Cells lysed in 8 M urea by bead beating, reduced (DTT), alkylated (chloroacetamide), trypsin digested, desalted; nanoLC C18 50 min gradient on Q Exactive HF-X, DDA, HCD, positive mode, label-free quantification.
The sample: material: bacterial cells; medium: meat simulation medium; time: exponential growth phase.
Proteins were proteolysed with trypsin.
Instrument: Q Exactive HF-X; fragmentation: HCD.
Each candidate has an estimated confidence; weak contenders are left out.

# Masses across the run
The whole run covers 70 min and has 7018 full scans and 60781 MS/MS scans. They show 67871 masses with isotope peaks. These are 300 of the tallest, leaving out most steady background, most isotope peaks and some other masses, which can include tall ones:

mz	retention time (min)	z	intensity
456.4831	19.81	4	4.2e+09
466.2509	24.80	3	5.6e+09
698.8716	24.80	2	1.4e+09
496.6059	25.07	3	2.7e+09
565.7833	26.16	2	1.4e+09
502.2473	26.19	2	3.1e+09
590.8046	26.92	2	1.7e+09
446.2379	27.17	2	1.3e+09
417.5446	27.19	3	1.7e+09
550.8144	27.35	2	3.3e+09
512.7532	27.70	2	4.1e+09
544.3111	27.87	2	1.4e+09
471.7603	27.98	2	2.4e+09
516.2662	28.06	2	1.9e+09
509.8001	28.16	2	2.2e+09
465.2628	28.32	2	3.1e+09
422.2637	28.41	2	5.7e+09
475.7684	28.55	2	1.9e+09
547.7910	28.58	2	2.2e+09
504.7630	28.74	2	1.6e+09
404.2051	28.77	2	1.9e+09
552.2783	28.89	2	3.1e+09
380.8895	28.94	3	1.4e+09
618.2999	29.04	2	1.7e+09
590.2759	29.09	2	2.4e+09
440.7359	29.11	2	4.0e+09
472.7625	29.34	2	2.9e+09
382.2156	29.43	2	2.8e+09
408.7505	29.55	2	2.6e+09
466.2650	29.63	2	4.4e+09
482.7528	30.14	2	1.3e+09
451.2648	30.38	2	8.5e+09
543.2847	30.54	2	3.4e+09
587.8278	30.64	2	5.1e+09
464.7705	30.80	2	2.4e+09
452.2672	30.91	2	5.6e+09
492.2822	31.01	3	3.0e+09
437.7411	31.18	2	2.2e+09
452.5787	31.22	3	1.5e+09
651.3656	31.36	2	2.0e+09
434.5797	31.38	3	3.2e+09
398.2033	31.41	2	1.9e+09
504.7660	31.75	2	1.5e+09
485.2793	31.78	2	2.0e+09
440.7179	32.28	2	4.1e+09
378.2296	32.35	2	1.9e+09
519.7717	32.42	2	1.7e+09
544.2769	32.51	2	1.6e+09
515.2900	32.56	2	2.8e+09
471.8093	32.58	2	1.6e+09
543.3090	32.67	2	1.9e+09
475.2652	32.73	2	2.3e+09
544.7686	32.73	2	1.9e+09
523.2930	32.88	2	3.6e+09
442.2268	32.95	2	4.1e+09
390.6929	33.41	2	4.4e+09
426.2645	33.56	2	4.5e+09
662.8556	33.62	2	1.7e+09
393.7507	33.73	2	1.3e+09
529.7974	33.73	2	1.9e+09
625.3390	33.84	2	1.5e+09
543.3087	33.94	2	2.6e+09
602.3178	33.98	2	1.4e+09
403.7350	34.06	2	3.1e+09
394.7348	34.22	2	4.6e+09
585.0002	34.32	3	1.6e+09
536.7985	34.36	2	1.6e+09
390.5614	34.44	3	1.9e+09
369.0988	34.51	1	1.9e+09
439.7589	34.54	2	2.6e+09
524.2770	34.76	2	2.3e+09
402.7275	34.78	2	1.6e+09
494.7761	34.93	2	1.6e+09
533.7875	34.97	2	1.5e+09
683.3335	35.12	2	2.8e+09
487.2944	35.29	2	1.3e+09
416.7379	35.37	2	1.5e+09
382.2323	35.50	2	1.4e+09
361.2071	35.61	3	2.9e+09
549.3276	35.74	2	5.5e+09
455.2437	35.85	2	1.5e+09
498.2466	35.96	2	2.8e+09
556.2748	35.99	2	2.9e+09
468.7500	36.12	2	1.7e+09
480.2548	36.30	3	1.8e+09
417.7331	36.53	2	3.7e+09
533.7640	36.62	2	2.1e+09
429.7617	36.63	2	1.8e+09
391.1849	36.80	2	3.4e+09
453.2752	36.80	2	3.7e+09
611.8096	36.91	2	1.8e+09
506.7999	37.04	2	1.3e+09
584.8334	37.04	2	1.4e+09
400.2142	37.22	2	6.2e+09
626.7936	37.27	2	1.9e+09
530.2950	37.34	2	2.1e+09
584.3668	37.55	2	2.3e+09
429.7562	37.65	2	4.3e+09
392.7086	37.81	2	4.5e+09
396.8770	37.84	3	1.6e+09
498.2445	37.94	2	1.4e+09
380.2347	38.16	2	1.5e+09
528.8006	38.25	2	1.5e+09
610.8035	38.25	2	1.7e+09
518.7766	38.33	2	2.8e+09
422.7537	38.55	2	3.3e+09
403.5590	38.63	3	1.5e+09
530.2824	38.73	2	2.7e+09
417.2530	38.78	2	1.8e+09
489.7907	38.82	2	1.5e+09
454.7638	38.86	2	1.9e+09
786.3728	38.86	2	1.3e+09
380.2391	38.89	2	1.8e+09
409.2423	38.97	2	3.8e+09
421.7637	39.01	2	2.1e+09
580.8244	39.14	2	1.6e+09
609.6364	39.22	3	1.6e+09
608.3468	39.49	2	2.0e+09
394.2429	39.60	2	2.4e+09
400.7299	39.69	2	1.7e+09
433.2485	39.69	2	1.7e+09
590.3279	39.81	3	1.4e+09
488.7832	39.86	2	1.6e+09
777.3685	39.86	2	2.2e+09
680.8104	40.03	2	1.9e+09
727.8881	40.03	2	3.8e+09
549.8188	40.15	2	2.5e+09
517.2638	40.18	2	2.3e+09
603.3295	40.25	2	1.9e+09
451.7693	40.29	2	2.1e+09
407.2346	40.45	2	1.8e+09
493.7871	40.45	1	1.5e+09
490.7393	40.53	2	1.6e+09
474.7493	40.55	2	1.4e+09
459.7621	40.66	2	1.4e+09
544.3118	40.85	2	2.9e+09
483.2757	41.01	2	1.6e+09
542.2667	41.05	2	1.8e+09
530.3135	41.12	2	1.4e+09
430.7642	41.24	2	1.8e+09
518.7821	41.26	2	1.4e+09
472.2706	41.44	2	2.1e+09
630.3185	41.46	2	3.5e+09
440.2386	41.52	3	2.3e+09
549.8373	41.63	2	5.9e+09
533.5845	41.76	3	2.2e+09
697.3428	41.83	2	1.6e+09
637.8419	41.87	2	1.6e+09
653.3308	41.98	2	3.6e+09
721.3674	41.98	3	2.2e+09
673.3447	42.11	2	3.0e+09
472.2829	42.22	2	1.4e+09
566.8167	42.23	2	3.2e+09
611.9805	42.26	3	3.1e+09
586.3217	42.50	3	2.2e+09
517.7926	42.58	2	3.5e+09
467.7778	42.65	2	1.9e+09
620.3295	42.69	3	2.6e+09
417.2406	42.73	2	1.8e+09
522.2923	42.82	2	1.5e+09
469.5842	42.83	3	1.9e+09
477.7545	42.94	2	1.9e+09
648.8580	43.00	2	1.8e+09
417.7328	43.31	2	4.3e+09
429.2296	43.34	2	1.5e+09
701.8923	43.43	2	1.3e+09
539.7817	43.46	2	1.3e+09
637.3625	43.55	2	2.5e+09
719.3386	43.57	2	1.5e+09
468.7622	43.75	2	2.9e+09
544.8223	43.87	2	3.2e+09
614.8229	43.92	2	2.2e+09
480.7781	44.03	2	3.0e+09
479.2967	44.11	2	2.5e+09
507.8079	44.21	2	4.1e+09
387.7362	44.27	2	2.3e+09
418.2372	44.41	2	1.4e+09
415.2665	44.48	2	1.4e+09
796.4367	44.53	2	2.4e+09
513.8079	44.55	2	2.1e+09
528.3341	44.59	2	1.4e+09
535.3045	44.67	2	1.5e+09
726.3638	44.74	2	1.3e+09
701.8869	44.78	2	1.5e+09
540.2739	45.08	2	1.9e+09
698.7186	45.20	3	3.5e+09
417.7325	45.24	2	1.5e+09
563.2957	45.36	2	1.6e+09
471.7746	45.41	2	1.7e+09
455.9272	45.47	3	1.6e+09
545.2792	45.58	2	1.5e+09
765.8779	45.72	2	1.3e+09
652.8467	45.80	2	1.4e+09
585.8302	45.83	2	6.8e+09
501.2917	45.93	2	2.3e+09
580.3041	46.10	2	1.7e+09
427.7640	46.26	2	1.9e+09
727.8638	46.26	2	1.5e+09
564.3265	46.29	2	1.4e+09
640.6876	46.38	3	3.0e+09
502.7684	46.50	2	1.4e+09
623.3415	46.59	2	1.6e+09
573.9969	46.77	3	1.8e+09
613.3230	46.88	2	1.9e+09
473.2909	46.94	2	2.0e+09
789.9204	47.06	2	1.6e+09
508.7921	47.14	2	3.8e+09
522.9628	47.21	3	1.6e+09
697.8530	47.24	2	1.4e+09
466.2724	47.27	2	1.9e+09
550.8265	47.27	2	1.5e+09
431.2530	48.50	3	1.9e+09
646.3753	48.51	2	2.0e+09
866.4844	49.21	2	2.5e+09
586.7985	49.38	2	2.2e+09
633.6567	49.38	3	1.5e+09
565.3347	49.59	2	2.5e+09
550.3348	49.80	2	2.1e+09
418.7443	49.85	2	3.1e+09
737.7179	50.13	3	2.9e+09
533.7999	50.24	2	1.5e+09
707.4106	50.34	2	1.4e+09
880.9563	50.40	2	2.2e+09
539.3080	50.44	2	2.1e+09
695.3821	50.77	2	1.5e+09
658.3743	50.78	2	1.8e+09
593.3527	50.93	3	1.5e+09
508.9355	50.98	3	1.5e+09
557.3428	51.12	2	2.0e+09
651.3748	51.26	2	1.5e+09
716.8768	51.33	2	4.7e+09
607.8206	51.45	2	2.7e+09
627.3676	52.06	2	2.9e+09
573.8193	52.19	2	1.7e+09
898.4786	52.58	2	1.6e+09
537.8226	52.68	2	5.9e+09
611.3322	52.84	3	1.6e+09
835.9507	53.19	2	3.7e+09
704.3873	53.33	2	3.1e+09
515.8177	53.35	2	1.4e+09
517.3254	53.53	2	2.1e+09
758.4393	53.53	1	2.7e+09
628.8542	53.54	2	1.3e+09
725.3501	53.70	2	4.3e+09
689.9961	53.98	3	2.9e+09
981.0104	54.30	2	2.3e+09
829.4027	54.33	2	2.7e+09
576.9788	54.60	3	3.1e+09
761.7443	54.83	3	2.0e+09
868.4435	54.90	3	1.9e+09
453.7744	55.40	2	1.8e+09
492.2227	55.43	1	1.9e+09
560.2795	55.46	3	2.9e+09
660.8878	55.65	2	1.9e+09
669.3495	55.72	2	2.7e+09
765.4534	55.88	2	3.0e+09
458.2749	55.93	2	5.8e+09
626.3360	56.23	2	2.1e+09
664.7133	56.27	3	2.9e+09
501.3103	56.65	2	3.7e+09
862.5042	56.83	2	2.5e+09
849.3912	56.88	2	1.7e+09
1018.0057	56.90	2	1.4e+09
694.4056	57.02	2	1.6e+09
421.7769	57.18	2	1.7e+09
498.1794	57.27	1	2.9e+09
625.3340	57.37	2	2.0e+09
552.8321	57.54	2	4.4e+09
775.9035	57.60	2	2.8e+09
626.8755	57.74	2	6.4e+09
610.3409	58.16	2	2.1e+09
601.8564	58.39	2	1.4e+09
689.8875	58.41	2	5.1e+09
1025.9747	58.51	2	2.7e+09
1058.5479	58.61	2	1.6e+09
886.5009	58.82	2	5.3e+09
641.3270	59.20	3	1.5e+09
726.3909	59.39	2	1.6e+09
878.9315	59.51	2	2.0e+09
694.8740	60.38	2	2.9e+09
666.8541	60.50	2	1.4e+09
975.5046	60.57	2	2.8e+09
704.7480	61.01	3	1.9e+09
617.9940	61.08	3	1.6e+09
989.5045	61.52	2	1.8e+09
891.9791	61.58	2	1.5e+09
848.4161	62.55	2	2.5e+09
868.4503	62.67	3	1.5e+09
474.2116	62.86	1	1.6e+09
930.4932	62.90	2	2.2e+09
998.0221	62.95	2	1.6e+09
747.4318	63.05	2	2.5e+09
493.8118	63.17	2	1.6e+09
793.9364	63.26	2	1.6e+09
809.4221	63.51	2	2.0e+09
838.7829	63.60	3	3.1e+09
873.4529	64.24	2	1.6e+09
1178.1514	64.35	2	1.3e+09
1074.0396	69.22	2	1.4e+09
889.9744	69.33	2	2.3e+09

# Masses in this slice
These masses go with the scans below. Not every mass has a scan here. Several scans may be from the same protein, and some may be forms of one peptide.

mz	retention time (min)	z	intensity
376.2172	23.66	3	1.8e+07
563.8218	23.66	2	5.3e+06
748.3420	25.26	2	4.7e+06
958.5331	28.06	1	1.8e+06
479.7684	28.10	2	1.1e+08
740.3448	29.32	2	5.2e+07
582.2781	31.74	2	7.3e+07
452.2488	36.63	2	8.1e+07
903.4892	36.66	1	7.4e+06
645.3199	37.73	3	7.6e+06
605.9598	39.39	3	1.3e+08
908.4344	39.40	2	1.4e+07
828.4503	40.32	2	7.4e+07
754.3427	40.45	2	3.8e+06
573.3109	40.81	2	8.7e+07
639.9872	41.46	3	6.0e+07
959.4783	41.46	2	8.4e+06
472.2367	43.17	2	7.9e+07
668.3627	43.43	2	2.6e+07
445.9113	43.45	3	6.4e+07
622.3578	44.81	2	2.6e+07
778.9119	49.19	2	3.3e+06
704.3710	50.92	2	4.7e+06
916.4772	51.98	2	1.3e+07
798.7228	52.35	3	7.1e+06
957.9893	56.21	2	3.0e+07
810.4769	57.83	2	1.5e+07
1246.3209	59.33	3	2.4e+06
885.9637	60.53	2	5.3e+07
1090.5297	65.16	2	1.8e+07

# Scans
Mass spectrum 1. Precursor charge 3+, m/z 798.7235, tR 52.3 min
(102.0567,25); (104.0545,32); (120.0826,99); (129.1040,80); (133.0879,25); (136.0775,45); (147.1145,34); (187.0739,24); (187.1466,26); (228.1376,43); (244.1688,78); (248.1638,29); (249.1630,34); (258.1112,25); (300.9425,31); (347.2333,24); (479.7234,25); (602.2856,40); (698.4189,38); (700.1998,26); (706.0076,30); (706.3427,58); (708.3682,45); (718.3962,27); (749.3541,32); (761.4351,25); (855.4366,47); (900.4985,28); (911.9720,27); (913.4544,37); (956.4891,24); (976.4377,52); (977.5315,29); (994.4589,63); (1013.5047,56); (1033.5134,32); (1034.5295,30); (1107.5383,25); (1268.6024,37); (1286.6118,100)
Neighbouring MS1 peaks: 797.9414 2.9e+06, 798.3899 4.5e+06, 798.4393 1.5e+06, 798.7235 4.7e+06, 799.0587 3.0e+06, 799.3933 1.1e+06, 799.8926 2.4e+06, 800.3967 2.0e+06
Assignments:
y1 147.1145
y2 248.1638
y3 347.2333
y6 708.3682
y7 855.4366
y8 956.4891
y9 1013.5047
y12 1286.6118
b6 602.2856
b7 749.3541
b10 994.4589
b11 1107.5383
y1-H2O 129.1040
y12-H2O 1268.6024
Imm-E 102.0567
Imm-M 104.0545
Imm-F 120.0826
Candidate: SKGDDVFGSTIN[Deamidated]GTGTFTMEVTK selected as M+1
Confidence: 90%
From: Cadmium-translocating P-type ATPase (cadA, A0ABS7V426)

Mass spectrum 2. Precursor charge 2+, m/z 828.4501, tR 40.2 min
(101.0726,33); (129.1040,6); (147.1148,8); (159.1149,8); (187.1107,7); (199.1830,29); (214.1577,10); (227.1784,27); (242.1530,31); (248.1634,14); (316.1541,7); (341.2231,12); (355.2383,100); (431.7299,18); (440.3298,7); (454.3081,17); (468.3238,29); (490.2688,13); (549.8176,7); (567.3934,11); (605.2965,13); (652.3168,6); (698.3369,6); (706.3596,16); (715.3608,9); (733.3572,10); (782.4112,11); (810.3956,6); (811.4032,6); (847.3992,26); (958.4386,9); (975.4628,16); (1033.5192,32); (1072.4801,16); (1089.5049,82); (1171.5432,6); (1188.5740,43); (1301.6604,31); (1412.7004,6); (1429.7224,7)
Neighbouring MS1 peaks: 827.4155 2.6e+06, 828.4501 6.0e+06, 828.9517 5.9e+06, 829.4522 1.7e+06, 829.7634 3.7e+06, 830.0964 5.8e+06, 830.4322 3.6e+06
Assignments:
y1 147.1148
y2 248.1634
y4 490.2688
y5 605.2965
y6 733.3572
y7 847.3992
y8 975.4628
y9 1089.5049
y10 1188.5740
y11 1301.6604
y12 1429.7224
y12++ 715.3608
b2 227.1784
b3 355.2383
b4 468.3238
b5 567.3934
y1-H2O 129.1040
y8-NH3 958.4386
y9-NH3 1072.4801
y10-NH3 1171.5432
y12-NH3 1412.7004
y12-H2O++ 706.3596
a2 199.1830
a4 440.3298
internal LQ-CO 214.1577
internal LQ 242.1530
internal QLV 341.2231
internal LQLV 454.3081
Imm-Q 101.0726
Candidate: ILQLVNQNQDNQTK
Confidence: 99%
From: Cadmium-translocating P-type ATPase (cadA, A0ABS7V426)

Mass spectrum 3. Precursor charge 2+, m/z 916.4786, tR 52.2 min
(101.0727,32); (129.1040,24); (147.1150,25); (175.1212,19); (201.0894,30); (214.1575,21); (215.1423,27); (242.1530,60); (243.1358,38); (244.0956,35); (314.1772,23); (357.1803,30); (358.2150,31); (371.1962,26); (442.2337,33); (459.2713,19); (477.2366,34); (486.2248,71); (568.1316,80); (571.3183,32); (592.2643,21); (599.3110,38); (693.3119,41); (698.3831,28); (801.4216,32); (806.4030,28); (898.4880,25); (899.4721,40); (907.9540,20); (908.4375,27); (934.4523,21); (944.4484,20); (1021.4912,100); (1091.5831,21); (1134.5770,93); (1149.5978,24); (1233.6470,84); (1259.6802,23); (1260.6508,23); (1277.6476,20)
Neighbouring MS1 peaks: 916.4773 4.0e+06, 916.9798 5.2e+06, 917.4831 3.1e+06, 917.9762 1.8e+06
Assignments:
y1 147.1150
y4 477.2366
y5 592.2643
y6 693.3119
y7 806.4030
y8 934.4523
y9 1021.4912
y10 1134.5770
y11 1233.6470
b2 243.1358
b3 371.1962
b4 486.2248
b5 599.3110
b6 698.3831
b8 898.4880
y1-H2O 129.1040
a2 215.1423
a5 571.3183
internal QL-CO 214.1575
internal QL 242.1530
internal QD 244.0956
internal QDI 357.1803
Imm-Q 101.0727
Candidate: LEQDIVLSQLTDNSEK
Confidence: 99%
From: FAD-dependent oxidoreductase (KII88_07195, A0AB35G0K0)

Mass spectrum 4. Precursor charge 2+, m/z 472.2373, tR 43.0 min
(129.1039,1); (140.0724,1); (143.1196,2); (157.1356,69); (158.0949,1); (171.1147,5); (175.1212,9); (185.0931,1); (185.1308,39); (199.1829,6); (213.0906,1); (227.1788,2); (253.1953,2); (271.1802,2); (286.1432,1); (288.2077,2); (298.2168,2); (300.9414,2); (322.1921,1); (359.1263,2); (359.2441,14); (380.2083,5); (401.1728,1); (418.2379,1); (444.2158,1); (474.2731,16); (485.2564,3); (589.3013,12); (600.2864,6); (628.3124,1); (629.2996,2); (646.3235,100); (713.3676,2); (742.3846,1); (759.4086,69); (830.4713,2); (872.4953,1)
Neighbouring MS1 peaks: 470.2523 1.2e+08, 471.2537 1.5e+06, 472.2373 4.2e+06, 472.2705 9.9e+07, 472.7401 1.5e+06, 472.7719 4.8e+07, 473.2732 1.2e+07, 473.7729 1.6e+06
Assignments:
y1 175.1212
y2 322.1921
y3 485.2564
y4 600.2864
y5 713.3676
y1-NH3 158.0949
b2-H2O 213.0906
Candidate: ETIDYFR
Confidence: 90%
From: Cadmium-translocating P-type ATPase (cadA, A0ABS7V426)

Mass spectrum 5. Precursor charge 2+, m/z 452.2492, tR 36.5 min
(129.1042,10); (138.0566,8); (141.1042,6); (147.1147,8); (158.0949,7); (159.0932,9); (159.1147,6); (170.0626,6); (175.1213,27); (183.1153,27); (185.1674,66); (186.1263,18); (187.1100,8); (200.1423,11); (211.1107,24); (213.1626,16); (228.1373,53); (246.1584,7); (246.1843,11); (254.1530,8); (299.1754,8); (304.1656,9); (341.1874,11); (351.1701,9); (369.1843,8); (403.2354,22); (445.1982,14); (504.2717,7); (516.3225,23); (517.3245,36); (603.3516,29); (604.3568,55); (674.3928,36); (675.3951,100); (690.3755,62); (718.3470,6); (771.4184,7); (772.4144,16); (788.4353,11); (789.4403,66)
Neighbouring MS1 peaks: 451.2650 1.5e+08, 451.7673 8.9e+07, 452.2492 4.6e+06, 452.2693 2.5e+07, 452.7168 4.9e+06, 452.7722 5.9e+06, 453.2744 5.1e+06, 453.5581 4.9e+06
Assignments:
y1 147.1147
y6 690.3755
y7 789.4403
y7-H2O 771.4184
y7-NH3 772.4144
a2 186.1263
Candidate: NVDVSELK
Confidence: 90%
From: Cadmium-translocating P-type ATPase (cadA, A0ABS7V426)

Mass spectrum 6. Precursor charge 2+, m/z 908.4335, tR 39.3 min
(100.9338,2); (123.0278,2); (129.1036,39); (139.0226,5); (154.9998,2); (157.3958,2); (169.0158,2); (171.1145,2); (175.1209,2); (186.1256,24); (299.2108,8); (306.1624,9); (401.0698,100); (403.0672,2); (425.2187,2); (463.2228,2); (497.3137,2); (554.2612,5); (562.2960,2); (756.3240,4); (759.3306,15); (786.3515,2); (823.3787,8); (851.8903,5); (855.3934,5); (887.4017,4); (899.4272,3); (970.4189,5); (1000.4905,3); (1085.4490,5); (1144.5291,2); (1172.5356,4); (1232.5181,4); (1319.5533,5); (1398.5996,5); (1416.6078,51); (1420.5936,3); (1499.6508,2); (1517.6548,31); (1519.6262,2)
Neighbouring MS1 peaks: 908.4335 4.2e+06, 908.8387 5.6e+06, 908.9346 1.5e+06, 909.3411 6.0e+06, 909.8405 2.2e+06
Assignments:
y1 175.1209
y3 425.2187
y4 554.2612
y6 756.3240
y7 855.3934
y8 970.4189
y9 1085.4490
y10 1232.5181
y11 1319.5533
y12 1420.5936
y13 1517.6548
y13++ 759.3306
y14++ 823.3787
y15++ 851.8903
b2 171.1145
b3 299.2108
b5 497.3137
y13-H2O 1499.6508
prec-H2O++ 899.4272
Candidate: IGKPTSFDDVSDEYSR
Confidence: 99%
From: Cadmium-translocating P-type ATPase (cadA, A0ABS7V426)

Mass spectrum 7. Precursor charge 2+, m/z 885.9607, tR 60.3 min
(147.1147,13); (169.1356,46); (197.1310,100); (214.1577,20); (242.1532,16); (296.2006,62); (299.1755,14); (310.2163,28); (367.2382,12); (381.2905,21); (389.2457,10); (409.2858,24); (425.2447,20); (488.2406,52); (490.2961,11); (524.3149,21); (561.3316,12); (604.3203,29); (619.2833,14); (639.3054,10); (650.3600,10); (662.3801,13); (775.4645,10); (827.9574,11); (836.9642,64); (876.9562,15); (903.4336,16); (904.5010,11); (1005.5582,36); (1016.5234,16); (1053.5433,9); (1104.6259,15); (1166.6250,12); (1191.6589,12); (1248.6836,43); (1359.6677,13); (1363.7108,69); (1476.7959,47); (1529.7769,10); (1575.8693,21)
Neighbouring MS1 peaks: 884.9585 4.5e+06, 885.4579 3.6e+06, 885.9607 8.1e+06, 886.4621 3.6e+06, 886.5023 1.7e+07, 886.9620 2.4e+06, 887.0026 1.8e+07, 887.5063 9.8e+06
Assignments:
y1 147.1147
y4 488.2406
y5 619.2833
y8 903.4336
y9 1016.5234
y12 1359.6677
y14 1529.7769
b2 242.1532
b3 299.1755
b6-NH3 639.3054
b13-NH3 1363.7108
a2 214.1577
prec-H2O++ 876.9562
Candidate: QLGIDEVIANVMPEDK
Confidence: 99%
From: Cadmium-translocating P-type ATPase (cadA, A0ABS7V426)
Probable second peptide in the scan: VPVIDGSVTELTATLEK, charge 2, m/z 886.50; its peaks: b2 197.1310, b3 296.2006, y3 389.2457, b4 409.2858, y4 490.2961, b5 524.3149, y5 561.3316, y6 662.3801, y7 775.4645, y9 1005.5582, y10 1104.6259, y11 1191.6589, y12 1248.6836, y14 1476.7959, y15 1575.8693

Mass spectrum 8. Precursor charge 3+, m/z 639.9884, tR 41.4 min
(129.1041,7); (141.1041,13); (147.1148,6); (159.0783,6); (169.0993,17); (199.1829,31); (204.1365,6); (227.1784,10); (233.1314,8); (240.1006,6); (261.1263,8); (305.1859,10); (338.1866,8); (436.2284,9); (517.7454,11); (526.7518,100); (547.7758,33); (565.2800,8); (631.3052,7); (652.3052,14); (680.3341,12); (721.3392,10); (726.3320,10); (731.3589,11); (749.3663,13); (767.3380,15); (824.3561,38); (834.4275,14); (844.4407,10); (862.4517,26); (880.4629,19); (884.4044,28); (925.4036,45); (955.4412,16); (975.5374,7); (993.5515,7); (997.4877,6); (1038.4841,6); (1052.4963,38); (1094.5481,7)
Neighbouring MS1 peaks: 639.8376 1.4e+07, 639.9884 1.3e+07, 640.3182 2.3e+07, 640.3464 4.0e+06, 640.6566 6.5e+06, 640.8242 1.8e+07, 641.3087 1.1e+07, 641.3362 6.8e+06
Assignments:
y1 147.1148
y2 204.1365
y3 305.1859
y4 436.2284
y6 652.3052
y7 767.3380
y8 824.3561
y9 925.4036
y10 1038.4841
b5 565.2800
b8 880.4629
b9 993.5515
y1-H2O 129.1041
b2-H2O 240.1006
b7-H2O 749.3663
b8-H2O 862.4517
b9-H2O 975.5374
Candidate: EQGIHTTLITGDSEMTGK
Confidence: 99%
From: Cadmium-translocating P-type ATPase (cadA, A0ABS7V426)
Probable second peptide in the scan: IIPAGTGMAEYR, charge 2, m/z 639.84; its peaks: b2 227.1784, y2 338.1866, y6 726.3320, y8 884.4044, y9 955.4412, y10 1052.4963

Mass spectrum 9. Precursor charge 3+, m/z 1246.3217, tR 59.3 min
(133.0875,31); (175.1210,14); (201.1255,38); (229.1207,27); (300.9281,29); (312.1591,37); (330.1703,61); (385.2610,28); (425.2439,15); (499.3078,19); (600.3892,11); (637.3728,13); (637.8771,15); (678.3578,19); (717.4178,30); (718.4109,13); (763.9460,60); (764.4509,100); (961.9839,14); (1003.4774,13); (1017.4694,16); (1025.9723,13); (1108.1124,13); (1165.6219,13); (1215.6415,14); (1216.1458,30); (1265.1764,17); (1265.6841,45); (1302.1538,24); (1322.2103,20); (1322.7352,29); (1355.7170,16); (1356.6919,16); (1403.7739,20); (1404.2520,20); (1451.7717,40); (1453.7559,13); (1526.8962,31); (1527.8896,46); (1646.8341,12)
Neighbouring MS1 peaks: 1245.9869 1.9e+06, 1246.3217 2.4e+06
Assignments:
y1 175.1210
y3 385.2610
y5 600.3892
y12++ 637.3728
y15 1526.8962
y15++ 763.9460
y22++ 1108.1124
y23++ 1165.6219
y24++ 1216.1458
y25++ 1265.6841
y26++ 1322.2103
y31++ 1646.8341
b2 229.1207
b3 330.1703
b3-H2O 312.1591
b4-H2O 425.2439
a2 201.1255
y12++ 13C 637.8771
y15++ 13C 764.4509
y15 13C 1527.8896
Candidate: DITLDENQYIVTDSTGQSN[Deamidated]IPGVFAAGDVISKPLR selected as M+2
Confidence: 70%
Alternatives: DITLDENQYIVTDSTGQ[Deamidated]SNIPGVFAAGDVISKPLR selected as M+2 (15%)
From: FAD-dependent oxidoreductase (KII88_07195, A0AB35G0K0)

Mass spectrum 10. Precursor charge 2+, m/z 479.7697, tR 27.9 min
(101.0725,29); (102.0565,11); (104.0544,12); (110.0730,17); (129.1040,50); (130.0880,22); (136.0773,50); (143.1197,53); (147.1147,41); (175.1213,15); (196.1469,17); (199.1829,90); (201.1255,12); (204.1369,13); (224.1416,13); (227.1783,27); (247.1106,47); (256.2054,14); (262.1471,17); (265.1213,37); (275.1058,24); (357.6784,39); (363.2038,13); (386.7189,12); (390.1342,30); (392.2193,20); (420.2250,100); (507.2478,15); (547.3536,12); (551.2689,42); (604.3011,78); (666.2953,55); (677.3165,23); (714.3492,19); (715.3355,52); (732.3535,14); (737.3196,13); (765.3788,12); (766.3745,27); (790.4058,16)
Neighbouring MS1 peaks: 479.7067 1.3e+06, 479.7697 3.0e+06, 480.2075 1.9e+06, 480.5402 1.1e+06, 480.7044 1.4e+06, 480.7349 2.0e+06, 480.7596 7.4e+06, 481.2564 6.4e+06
Assignments:
y1 147.1147
y4 392.2193
y5 507.2478
y6 604.3011
b2 227.1783
y1-H2O 129.1040
y1-NH3 130.0880
y7-H2O 714.3492
y7-NH3 715.3355
y7-H2O++ 357.6784
a2 199.1829
Imm-Q 101.0725
Candidate: LIQPDGSTK
Confidence: 99%
From: Cadmium-translocating P-type ATPase (cadA, A0ABS7V426)

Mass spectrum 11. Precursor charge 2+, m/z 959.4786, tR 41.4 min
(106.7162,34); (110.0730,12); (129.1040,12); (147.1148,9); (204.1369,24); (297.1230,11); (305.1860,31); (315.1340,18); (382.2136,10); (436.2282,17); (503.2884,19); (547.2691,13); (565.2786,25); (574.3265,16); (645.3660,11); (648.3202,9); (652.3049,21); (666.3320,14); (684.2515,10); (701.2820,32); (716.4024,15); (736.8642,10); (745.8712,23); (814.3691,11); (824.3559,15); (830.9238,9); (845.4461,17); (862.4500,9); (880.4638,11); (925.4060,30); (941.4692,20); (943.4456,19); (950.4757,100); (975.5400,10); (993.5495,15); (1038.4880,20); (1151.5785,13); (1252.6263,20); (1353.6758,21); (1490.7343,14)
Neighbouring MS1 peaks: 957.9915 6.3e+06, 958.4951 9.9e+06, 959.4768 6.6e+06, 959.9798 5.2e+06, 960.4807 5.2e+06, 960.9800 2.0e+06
Same neutral mass as scan 8, at another charge and at about the same time. The peaks in common include scan 8's y1, y2, y3, y4, y6, y8, y9 and y10.
Assignments:
y1 147.1148
y2 204.1369
y3 305.1860
y4 436.2282
y6 652.3049
y8 824.3559
y9 925.4060
y10 1038.4880
y11 1151.5785
y12 1252.6263
y14 1490.7343
y14++ 745.8712
y16++ 830.9238
b3 315.1340
b5 565.2786
b6 666.3320
b8 880.4638
b9 993.5495
b13 1353.6758
y1-H2O 129.1040
y14-H2O++ 736.8642
b3-H2O 297.1230
b5-H2O 547.2691
b6-H2O 648.3202
b8-H2O 862.4500
b9-H2O 975.5400
prec-H2O++ 950.4757
Imm-H 110.0730
Candidate: EQGIHTTLITGDSEMTGK
Confidence: 99%
From: Cadmium-translocating P-type ATPase (cadA, A0ABS7V426)

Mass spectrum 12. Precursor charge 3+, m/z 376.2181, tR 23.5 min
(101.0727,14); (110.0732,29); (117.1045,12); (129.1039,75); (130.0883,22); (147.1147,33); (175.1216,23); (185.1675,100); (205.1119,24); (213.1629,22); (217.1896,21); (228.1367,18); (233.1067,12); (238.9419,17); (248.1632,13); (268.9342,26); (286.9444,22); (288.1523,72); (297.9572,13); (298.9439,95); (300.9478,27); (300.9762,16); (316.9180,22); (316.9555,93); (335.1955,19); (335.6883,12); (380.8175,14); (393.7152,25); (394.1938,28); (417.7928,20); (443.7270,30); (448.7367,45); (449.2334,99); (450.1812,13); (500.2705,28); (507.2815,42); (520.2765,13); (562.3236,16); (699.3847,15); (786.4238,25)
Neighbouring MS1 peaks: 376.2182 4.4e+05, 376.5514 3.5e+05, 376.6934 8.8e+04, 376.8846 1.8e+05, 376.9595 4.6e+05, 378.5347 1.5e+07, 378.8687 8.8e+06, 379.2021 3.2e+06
Assignments:
y1 147.1147
y2 248.1632
y3 335.1955
y5 562.3236
y6 699.3847
y7 786.4238
y7++ 393.7152
y9++ 507.2815
b2 213.1629
y1-H2O 129.1039
y1-NH3 130.0883
y8-H2O++ 448.7367
y8-NH3++ 449.2334
a2 185.1675
Imm-Q 101.0727
Imm-H 110.0732
Candidate: LVQSHNISTK
Confidence: 99%
From: Cadmium-translocating P-type ATPase (cadA, A0ABS7V426)

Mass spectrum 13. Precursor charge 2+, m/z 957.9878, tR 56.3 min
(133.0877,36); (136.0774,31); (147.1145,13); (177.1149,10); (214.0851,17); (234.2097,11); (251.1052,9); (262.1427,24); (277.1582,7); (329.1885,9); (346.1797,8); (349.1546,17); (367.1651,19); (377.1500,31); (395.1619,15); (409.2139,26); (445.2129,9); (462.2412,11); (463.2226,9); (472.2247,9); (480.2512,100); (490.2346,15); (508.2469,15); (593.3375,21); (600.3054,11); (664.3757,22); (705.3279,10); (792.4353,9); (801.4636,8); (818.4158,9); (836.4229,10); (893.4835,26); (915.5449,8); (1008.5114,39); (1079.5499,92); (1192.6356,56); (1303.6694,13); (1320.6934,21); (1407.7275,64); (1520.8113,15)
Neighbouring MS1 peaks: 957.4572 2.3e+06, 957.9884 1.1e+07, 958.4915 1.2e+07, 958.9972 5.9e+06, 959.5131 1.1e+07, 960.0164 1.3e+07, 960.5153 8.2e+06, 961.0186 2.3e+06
Assignments:
y1 147.1145
y2 262.1427
y3 409.2139
y4 480.2512
y5 593.3375
y6 664.3757
y7 792.4353
y8 893.4835
y9 1008.5114
y10 1079.5499
y11 1192.6356
y12 1320.6934
y13 1407.7275
y14 1520.8113
b4 395.1619
b5 508.2469
b8 836.4229
y4-H2O 462.2412
y4-NH3 463.2226
y12-NH3 1303.6694
b3-H2O 214.0851
b4-H2O 377.1500
b5-H2O 490.2346
b7-H2O 705.3279
b8-H2O 818.4158
a4 367.1651
internal SY 251.1052
internal YL 277.1582
internal LSQ 329.1885
Imm-Y 136.0774
Candidate: GSSYLSQLADTQAIAFDK
Confidence: 99%
From: Cadmium-translocating P-type ATPase (cadA, A0ABS7V426)

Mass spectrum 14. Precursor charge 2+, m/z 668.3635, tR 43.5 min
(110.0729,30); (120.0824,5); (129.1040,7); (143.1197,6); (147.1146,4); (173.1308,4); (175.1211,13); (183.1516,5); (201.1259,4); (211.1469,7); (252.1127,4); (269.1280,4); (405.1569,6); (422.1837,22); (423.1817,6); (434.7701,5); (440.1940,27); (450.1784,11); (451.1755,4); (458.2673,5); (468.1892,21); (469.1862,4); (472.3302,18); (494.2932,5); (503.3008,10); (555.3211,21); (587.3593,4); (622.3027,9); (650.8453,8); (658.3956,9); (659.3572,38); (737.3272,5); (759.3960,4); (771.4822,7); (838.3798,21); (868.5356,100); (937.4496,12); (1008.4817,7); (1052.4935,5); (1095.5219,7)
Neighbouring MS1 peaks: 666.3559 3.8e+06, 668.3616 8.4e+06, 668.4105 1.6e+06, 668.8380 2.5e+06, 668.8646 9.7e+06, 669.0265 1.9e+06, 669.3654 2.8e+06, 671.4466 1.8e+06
Assignments:
y1 175.1211
y4 472.3302
y5 587.3593
y6 658.3956
y7 771.4822
y8 868.5356
y8++ 434.7701
y9++ 503.3008
b4 468.1892
y9-H2O++ 494.2932
b4-H2O 450.1784
a4 440.1940
prec-H2O++ 659.3572
internal PL-CO 183.1516
internal PL 211.1469
internal NH 252.1127
Imm-H 110.0729
Candidate: ESNHPLADAILR
Confidence: 99%
From: Cadmium-translocating P-type ATPase (cadA, A0ABS7V426)
Probable second peptide in the scan: AGLSAVTDGEFNR, charge 2, m/z 668.84; its peaks: y5 622.3027, y6 737.3272, y7 838.3798, y8 937.4496, y9 1008.4817, y10 1095.5219

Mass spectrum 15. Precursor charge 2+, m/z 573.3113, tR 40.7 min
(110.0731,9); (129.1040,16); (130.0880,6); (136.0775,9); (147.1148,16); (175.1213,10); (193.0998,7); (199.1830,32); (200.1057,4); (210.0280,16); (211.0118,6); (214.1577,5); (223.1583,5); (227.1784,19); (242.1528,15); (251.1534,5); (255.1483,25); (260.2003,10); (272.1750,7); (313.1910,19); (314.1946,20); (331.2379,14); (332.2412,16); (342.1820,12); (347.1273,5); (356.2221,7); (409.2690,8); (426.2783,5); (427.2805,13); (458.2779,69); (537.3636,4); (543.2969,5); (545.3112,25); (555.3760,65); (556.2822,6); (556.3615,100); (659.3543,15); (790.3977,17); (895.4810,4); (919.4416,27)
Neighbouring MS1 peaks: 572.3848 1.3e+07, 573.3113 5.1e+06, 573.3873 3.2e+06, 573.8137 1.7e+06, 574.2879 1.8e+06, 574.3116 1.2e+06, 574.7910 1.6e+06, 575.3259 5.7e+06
Assignments:
y1 175.1213
y5 545.3112
y6 659.3543
y7 790.3977
y8 919.4416
b2 227.1784
b3 356.2221
a2 199.1830
Candidate: LLEMNPTTAR
Confidence: 99%
From: Cadmium-translocating P-type ATPase (cadA, A0ABS7V426)

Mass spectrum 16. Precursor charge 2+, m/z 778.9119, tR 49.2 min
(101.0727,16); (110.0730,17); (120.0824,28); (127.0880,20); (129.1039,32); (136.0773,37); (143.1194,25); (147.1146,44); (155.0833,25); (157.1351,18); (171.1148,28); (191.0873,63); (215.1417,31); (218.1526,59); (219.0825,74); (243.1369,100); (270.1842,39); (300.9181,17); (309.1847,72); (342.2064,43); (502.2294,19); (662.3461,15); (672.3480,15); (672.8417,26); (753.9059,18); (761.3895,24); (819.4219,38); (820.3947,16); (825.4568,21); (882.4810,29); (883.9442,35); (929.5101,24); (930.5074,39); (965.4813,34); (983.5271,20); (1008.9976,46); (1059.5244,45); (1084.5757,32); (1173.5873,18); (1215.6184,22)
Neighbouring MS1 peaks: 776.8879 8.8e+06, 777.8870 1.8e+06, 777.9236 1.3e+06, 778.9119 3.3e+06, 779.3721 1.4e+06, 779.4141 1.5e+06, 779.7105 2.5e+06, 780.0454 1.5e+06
Assignments: no ion series assigned
Candidate: no peptide assigned

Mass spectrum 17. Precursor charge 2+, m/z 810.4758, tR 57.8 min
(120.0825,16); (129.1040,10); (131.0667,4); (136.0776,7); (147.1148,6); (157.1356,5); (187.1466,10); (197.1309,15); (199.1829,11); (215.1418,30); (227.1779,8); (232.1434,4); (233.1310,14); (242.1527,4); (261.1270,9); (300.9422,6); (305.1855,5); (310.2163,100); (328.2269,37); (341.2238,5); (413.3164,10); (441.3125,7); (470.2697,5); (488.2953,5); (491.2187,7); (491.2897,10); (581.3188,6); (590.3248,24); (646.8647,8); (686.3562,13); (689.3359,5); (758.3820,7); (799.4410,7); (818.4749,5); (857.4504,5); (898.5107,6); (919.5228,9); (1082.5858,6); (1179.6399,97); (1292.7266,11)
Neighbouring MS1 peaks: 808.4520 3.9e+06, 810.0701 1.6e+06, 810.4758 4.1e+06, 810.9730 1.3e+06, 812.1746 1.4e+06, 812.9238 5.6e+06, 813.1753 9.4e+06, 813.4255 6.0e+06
Assignments:
y1 147.1148
y3 305.1855
y5 491.2897
y8 818.4749
y9 919.5228
y10 1082.5858
y11 1179.6399
y11++ 590.3248
y12 1292.7266
y12++ 646.8647
b2 215.1418
b3 328.2269
b4 441.3125
y1-H2O 129.1040
y11-H2O++ 581.3188
b2-H2O 197.1309
b3-H2O 310.2163
a2 187.1466
a4 413.3164
internal IL-CO 199.1829
internal IL 227.1779
internal PY-CO 233.1310
internal PY 261.1270
internal PYTE 491.2187
Imm-Y 136.0776
Candidate: ITILPYTEVVSVTGK
Confidence: 99%
From: FAD-dependent oxidoreductase (KII88_07195, A0AB35G0K0)

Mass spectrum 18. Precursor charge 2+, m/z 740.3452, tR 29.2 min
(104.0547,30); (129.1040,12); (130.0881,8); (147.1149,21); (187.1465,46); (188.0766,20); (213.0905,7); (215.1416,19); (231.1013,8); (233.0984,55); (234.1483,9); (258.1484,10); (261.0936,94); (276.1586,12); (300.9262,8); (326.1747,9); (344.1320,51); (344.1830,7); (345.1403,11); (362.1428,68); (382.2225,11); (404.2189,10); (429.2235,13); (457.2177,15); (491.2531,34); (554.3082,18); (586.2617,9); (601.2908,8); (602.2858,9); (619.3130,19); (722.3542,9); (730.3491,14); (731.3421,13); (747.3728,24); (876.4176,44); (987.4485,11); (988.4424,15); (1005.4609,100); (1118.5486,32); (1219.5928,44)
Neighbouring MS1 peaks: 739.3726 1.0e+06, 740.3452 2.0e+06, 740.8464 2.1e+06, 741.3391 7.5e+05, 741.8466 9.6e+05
Assignments:
y1 147.1149
y2 276.1586
y3 404.2189
y4 491.2531
y5 619.3130
y6 747.3728
y7 876.4176
y8 1005.4609
y9 1118.5486
y10 1219.5928
b2 261.0936
b3 362.1428
y1-H2O 129.1040
y1-NH3 130.0881
y2-H2O 258.1484
y5-NH3 602.2858
y6-NH3 730.3491
y8-H2O 987.4485
y8-NH3 988.4424
b3-H2O 344.1320
b4-H2O 457.2177
b5-H2O 586.2617
a2 233.0984
prec-H2O++ 731.3421
internal TI-CO 187.1465
internal ET-H2O 213.0905
internal TI 215.1416
internal ET 231.1013
internal ETI-H2O 326.1747
internal ETI 344.1830
Imm-M 104.0547
Candidate: METIEEQQSQEK
Confidence: 99%
From: Cadmium-translocating P-type ATPase (cadA, A0ABS7V426)

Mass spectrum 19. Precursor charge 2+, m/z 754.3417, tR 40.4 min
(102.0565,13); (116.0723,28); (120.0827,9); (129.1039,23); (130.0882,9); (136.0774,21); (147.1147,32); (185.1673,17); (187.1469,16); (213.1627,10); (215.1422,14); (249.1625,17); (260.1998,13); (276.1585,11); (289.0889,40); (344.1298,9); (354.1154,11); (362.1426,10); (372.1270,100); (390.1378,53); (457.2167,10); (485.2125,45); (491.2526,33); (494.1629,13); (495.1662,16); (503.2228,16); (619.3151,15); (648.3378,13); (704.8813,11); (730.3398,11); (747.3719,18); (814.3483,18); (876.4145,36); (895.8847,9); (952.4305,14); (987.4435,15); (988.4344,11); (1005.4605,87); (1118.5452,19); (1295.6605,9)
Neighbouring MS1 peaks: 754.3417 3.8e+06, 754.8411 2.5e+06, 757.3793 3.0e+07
Relative to scan 18, the neutral mass is about 27.99 Da heavier. The peaks in common include scan 18's y1, y2, y4, y5, y6, y7, y8 and y9. Shifted by that mass: scan 18's b2 to 289.0889, b3 to 390.1378.
Assignments:
y1 147.1147
y2 276.1585
y4 491.2526
y5 619.3151
y6 747.3719
y7 876.4145
y8 1005.4605
y9 1118.5452
b2 289.0889
b3 390.1378
b4 503.2228
y1-H2O 129.1039
y1-NH3 130.0882
y6-NH3 730.3398
y8-H2O 987.4435
y8-NH3 988.4344
b3-H2O 372.1270
b4-H2O 485.2125
a3 362.1426
internal TI-CO 187.1469
internal TI 215.1422
Imm-E 102.0565
Candidate: [Formyl]-METIEEQQSQEK
Confidence: 90%
From: Cadmium-translocating P-type ATPase (cadA, A0ABS7V426)

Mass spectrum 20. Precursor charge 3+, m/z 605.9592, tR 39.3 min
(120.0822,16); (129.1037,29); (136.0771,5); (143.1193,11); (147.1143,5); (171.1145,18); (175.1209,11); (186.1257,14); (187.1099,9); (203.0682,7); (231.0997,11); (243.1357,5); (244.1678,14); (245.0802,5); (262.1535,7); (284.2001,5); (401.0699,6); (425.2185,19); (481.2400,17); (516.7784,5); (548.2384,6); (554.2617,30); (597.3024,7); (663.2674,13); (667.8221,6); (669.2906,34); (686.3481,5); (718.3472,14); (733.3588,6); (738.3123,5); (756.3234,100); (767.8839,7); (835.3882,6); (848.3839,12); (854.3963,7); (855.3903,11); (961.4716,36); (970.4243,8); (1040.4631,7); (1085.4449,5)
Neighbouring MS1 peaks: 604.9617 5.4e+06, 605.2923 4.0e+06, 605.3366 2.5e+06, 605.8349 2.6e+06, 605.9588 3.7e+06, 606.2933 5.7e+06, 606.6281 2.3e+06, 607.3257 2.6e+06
Same neutral mass as scan 6, in a different charge state and at about the same time. The peaks in common include scan 6's b2, y1, y3, y4, y6, y7, y8 and y9.
Assignments:
y1 175.1209
y2 262.1535
y3 425.2185
y4 554.2617
y5 669.2906
y6 756.3234
y7 855.3903
y8 970.4243
y9 1085.4449
b2 171.1145
b9 961.4716
b9++ 481.2400
y6-H2O 738.3123
a2 143.1193
internal GK 186.1257
internal VS 187.1099
internal SD 203.0682
internal DE 245.0802
internal PTSFD 548.2384
internal PTSFDD 663.2674
Imm-F 120.0822
Imm-Y 136.0771
Candidate: IGKPTSFDDVSDEYSR
Confidence: 99%
From: Cadmium-translocating P-type ATPase (cadA, A0ABS7V426)

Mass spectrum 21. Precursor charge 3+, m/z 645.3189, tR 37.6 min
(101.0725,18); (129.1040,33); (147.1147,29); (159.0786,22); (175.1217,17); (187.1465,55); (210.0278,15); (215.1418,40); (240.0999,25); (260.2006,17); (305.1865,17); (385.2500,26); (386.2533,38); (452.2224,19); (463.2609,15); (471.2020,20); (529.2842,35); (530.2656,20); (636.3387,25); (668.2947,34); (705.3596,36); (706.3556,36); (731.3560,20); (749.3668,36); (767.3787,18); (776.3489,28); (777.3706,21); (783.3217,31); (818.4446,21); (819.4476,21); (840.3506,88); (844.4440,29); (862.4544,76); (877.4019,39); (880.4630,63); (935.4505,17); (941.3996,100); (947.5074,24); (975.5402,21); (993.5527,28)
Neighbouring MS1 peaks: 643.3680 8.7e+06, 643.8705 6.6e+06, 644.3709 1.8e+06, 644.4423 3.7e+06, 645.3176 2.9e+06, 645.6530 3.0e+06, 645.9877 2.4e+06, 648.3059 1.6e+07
Compared with scan 8, this peptide measures about 15.99 Da heavier. The peaks in common include that scan's b8, b9, y1 and y3. Moved by the same mass: that scan's y4 to 452.2224, y6 to 668.2947, y7 to 783.3217, y8 to 840.3506, y9 to 941.3996.
Assignments:
y1 147.1147
y3 305.1865
y4 452.2224
y6 668.2947
y7 783.3217
y8 840.3506
y9 941.3996
y9++ 471.2020
b7 767.3787
b8 880.4630
b9 993.5527
y1-H2O 129.1040
y8-CH4SO 776.3489
y9-CH4SO 877.4019
b2-H2O 240.0999
b7-H2O 749.3668
b8-H2O 862.4544
b9-H2O 975.5402
internal TG 159.0786
internal TL-CO 187.1465
internal TL 215.1418
internal LITG 385.2500
Imm-Q 101.0725
Candidate: EQGIHTTLITGDSEM[Oxidation]TGK
Confidence: 99%
From: Cadmium-translocating P-type ATPase (cadA, A0ABS7V426)

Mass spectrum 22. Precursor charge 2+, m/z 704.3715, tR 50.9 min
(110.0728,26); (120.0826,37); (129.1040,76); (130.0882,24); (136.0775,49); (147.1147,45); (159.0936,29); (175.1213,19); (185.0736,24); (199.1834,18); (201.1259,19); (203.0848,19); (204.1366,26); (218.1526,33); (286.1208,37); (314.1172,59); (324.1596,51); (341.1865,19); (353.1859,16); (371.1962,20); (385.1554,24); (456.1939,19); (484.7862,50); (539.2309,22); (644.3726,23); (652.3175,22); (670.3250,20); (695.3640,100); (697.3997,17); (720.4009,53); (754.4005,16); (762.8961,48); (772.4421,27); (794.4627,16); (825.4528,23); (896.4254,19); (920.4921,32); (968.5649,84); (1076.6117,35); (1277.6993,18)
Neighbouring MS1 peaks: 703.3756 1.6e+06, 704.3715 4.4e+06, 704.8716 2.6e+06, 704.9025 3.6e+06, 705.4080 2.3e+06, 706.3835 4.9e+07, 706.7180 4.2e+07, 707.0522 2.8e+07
Assignments: no ion series assigned
Candidate: no confident match

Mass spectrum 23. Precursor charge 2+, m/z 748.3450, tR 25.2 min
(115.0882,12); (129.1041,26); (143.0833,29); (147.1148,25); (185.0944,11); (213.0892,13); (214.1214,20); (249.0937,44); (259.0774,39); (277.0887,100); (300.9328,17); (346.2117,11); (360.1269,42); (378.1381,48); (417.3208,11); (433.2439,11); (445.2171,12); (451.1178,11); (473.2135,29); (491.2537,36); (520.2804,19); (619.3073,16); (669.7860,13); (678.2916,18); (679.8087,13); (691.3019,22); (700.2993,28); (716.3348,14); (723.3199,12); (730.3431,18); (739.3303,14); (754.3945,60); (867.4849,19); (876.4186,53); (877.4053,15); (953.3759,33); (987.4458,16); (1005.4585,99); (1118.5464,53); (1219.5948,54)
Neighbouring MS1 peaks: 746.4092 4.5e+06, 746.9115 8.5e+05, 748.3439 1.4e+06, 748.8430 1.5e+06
Against scan 18, this peptide measures about 16.00 Da heavier. Recurring here: that scan's y1, y4, y5, y7, y8, y9 and y10. Moved by the same mass: that scan's b2 to 277.0887, b3 to 378.1381.
Assignments:
y1 147.1148
y4 491.2537
y5 619.3073
y7 876.4186
y8 1005.4585
y9 1118.5464
y10 1219.5948
b2 277.0887
b3 378.1381
y1-H2O 129.1041
y6-NH3 730.3431
y8-H2O 987.4458
b2-CH4SO 213.0892
b2-H2O 259.0774
b3-H2O 360.1269
b4-H2O 473.2135
a2 249.0937
prec-H2O++ 739.3303
Candidate: M[Oxidation]ETIEEQQSQEK
Confidence: 99%
From: Cadmium-translocating P-type ATPase (cadA, A0ABS7V426)

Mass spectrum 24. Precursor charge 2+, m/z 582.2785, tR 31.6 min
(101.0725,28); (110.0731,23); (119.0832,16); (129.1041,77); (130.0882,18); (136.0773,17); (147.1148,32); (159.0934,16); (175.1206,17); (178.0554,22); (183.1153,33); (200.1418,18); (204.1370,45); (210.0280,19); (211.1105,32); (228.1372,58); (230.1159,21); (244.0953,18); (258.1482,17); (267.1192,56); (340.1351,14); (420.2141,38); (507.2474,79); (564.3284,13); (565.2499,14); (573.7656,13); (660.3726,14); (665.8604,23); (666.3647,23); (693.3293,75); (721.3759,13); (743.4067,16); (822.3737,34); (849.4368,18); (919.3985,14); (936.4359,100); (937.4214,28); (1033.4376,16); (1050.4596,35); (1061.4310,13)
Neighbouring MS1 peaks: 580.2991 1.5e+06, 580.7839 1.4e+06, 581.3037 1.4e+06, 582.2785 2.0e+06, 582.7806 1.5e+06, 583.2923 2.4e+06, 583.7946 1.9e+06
Assignments:
y1 147.1148
y2 204.1370
y4 420.2141
y5 507.2474
y6 693.3293
y7 822.3737
y9 1050.4596
b2 228.1372
y1-H2O 129.1041
y1-NH3 130.0882
y8-NH3 919.3985
y9-NH3 1033.4376
b2-NH3 211.1105
a2 200.1418
prec-NH3++ 573.7656
internal NE 244.0953
Imm-W 159.0934
Candidate: LNNEWSSEGK
Confidence: 99%
From: Cadmium-translocating P-type ATPase (cadA, A0ABS7V426)

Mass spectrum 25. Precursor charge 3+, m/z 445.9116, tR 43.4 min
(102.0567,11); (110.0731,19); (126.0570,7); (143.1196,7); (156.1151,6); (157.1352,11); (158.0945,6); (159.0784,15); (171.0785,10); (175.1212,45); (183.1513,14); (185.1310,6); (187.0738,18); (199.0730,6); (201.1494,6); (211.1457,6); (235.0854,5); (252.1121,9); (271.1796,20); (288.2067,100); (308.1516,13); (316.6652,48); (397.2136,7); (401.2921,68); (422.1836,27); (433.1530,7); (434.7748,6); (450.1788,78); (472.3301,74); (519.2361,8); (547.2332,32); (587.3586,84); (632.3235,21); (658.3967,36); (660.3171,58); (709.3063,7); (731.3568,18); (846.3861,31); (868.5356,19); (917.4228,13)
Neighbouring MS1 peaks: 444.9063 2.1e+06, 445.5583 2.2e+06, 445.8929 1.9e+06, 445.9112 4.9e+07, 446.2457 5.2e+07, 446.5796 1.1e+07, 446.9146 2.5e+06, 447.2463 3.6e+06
Same neutral mass as scan 14, at another charge and at about the same time. The peaks in common include scan 14's y1, y4, y5, y6, y8 and y8++.
Assignments:
y1 175.1212
y2 288.2067
y3 401.2921
y3++ 201.1494
y4 472.3301
y5 587.3586
y6 658.3967
y8 868.5356
y8++ 434.7748
y1-NH3 158.0945
y2-NH3 271.1796
b2-H2O 199.0730
b4-H2O 450.1788
b5-H2O 547.2332
b6-H2O 660.3171
b7-H2O 731.3568
b8-H2O 846.3861
b9-H2O 917.4228
a1 102.0567
internal LA-CO 157.1352
internal AD-CO 159.0784
internal PL-CO 183.1513
internal LA 185.1310
internal AD 187.0738
internal PL 211.1457
internal NH 252.1121
internal PLAD 397.2136
Imm-H 110.0731
Candidate: ESNHPLADAILR
Confidence: 99%
From: Cadmium-translocating P-type ATPase (cadA, A0ABS7V426)

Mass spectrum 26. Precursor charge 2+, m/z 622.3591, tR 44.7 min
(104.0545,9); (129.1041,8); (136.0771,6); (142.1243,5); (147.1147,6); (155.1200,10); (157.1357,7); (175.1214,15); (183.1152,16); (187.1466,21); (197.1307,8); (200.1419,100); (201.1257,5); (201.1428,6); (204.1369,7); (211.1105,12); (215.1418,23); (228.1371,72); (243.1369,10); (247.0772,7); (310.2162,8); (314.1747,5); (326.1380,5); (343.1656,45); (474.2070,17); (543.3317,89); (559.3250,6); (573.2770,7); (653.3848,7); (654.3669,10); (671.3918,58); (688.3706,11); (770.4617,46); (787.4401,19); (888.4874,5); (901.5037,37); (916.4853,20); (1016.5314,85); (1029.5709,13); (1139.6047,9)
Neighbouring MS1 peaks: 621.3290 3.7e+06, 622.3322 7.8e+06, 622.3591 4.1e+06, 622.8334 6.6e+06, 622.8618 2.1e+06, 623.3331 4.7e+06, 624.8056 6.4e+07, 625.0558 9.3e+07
Assignments:
y1 147.1147
y2 204.1369
y5 559.3250
y6 688.3706
y7 787.4401
y8 916.4853
y9 1029.5709
b2 215.1418
y1-H2O 129.1041
b2-H2O 197.1307
b3-H2O 310.2162
a2 187.1466
Candidate: LTIEVENQIGK
Confidence: 99%
From: Cadmium-translocating P-type ATPase (cadA, A0ABS7V426)
Probable second peptide in the scan: NLDMVQPSAIR, charge 2, m/z 622.34; its peaks: y1 175.1214, b2 228.1371, b3 343.1656, b4 474.2070, y5 543.3317, b5 573.2770, y6 671.3918, y7 770.4617, y8 901.5037, y9 1016.5314

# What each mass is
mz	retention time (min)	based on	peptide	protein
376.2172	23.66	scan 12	LVQSHNISTK	cadA
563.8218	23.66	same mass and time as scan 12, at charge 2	LVQSHNISTK	cadA
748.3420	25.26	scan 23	M[Oxidation]ETIEEQQSQEK	cadA
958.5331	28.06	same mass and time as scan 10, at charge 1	LIQPDGSTK	cadA
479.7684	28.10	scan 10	LIQPDGSTK	cadA
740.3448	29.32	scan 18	METIEEQQSQEK	cadA
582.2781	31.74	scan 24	LNNEWSSEGK	cadA
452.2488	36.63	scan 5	NVDVSELK	cadA
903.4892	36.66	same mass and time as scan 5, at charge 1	NVDVSELK	cadA
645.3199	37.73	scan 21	EQGIHTTLITGDSEM[Oxidation]TGK	cadA
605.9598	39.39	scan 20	IGKPTSFDDVSDEYSR	cadA
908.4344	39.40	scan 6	IGKPTSFDDVSDEYSR	cadA
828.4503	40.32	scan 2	ILQLVNQNQDNQTK	cadA
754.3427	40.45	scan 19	[Formyl]-METIEEQQSQEK	cadA
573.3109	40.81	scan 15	LLEMNPTTAR	cadA
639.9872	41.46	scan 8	EQGIHTTLITGDSEMTGK	cadA
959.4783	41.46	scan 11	EQGIHTTLITGDSEMTGK	cadA
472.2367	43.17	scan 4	ETIDYFR	cadA
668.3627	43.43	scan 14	ESNHPLADAILR	cadA
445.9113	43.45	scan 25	ESNHPLADAILR	cadA
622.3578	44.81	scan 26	LTIEVENQIGK	cadA
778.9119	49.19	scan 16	no label	-
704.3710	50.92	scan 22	no label	-
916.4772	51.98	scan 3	LEQDIVLSQLTDNSEK	FAD-dependent oxidoreductase (A0AB35G0K0)
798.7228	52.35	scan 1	SKGDDVFGSTIN[Deamidated]GTGTFTMEVTK selected as M+1	cadA
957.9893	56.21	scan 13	GSSYLSQLADTQAIAFDK	cadA
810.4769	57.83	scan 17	ITILPYTEVVSVTGK	FAD-dependent oxidoreductase (A0AB35G0K0)
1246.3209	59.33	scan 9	DITLDENQYIVTDSTGQSN[Deamidated]IPGVFAAGDVISKPLR selected as M+2 (uncertain)	FAD-dependent oxidoreductase (A0AB35G0K0)
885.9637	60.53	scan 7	QLGIDEVIANVMPEDK	cadA
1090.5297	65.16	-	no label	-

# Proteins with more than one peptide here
- Scans 1, 2, 4, 5, 6, 7, 8, 10, 11, 12, 13, 14, 15, 18, 19, 20, 21, 23, 24, 25 and 26: 15 peptides of Cadmium-translocating P-type ATPase (cadA, A0ABS7V426). These scans cover residues 1-12, 136-162, 203-225, 235-248, 326-343, 378-389, 397-407, 420-445, 472-496, 501-516 and 575-584 of its 645 residues.
- Scans 3, 9 and 17: 3 peptides of FAD-dependent oxidoreductase (KII88_07195, A0AB35G0K0). These scans cover residues 197-211, 257-291 and 372-387 of its 558 residues.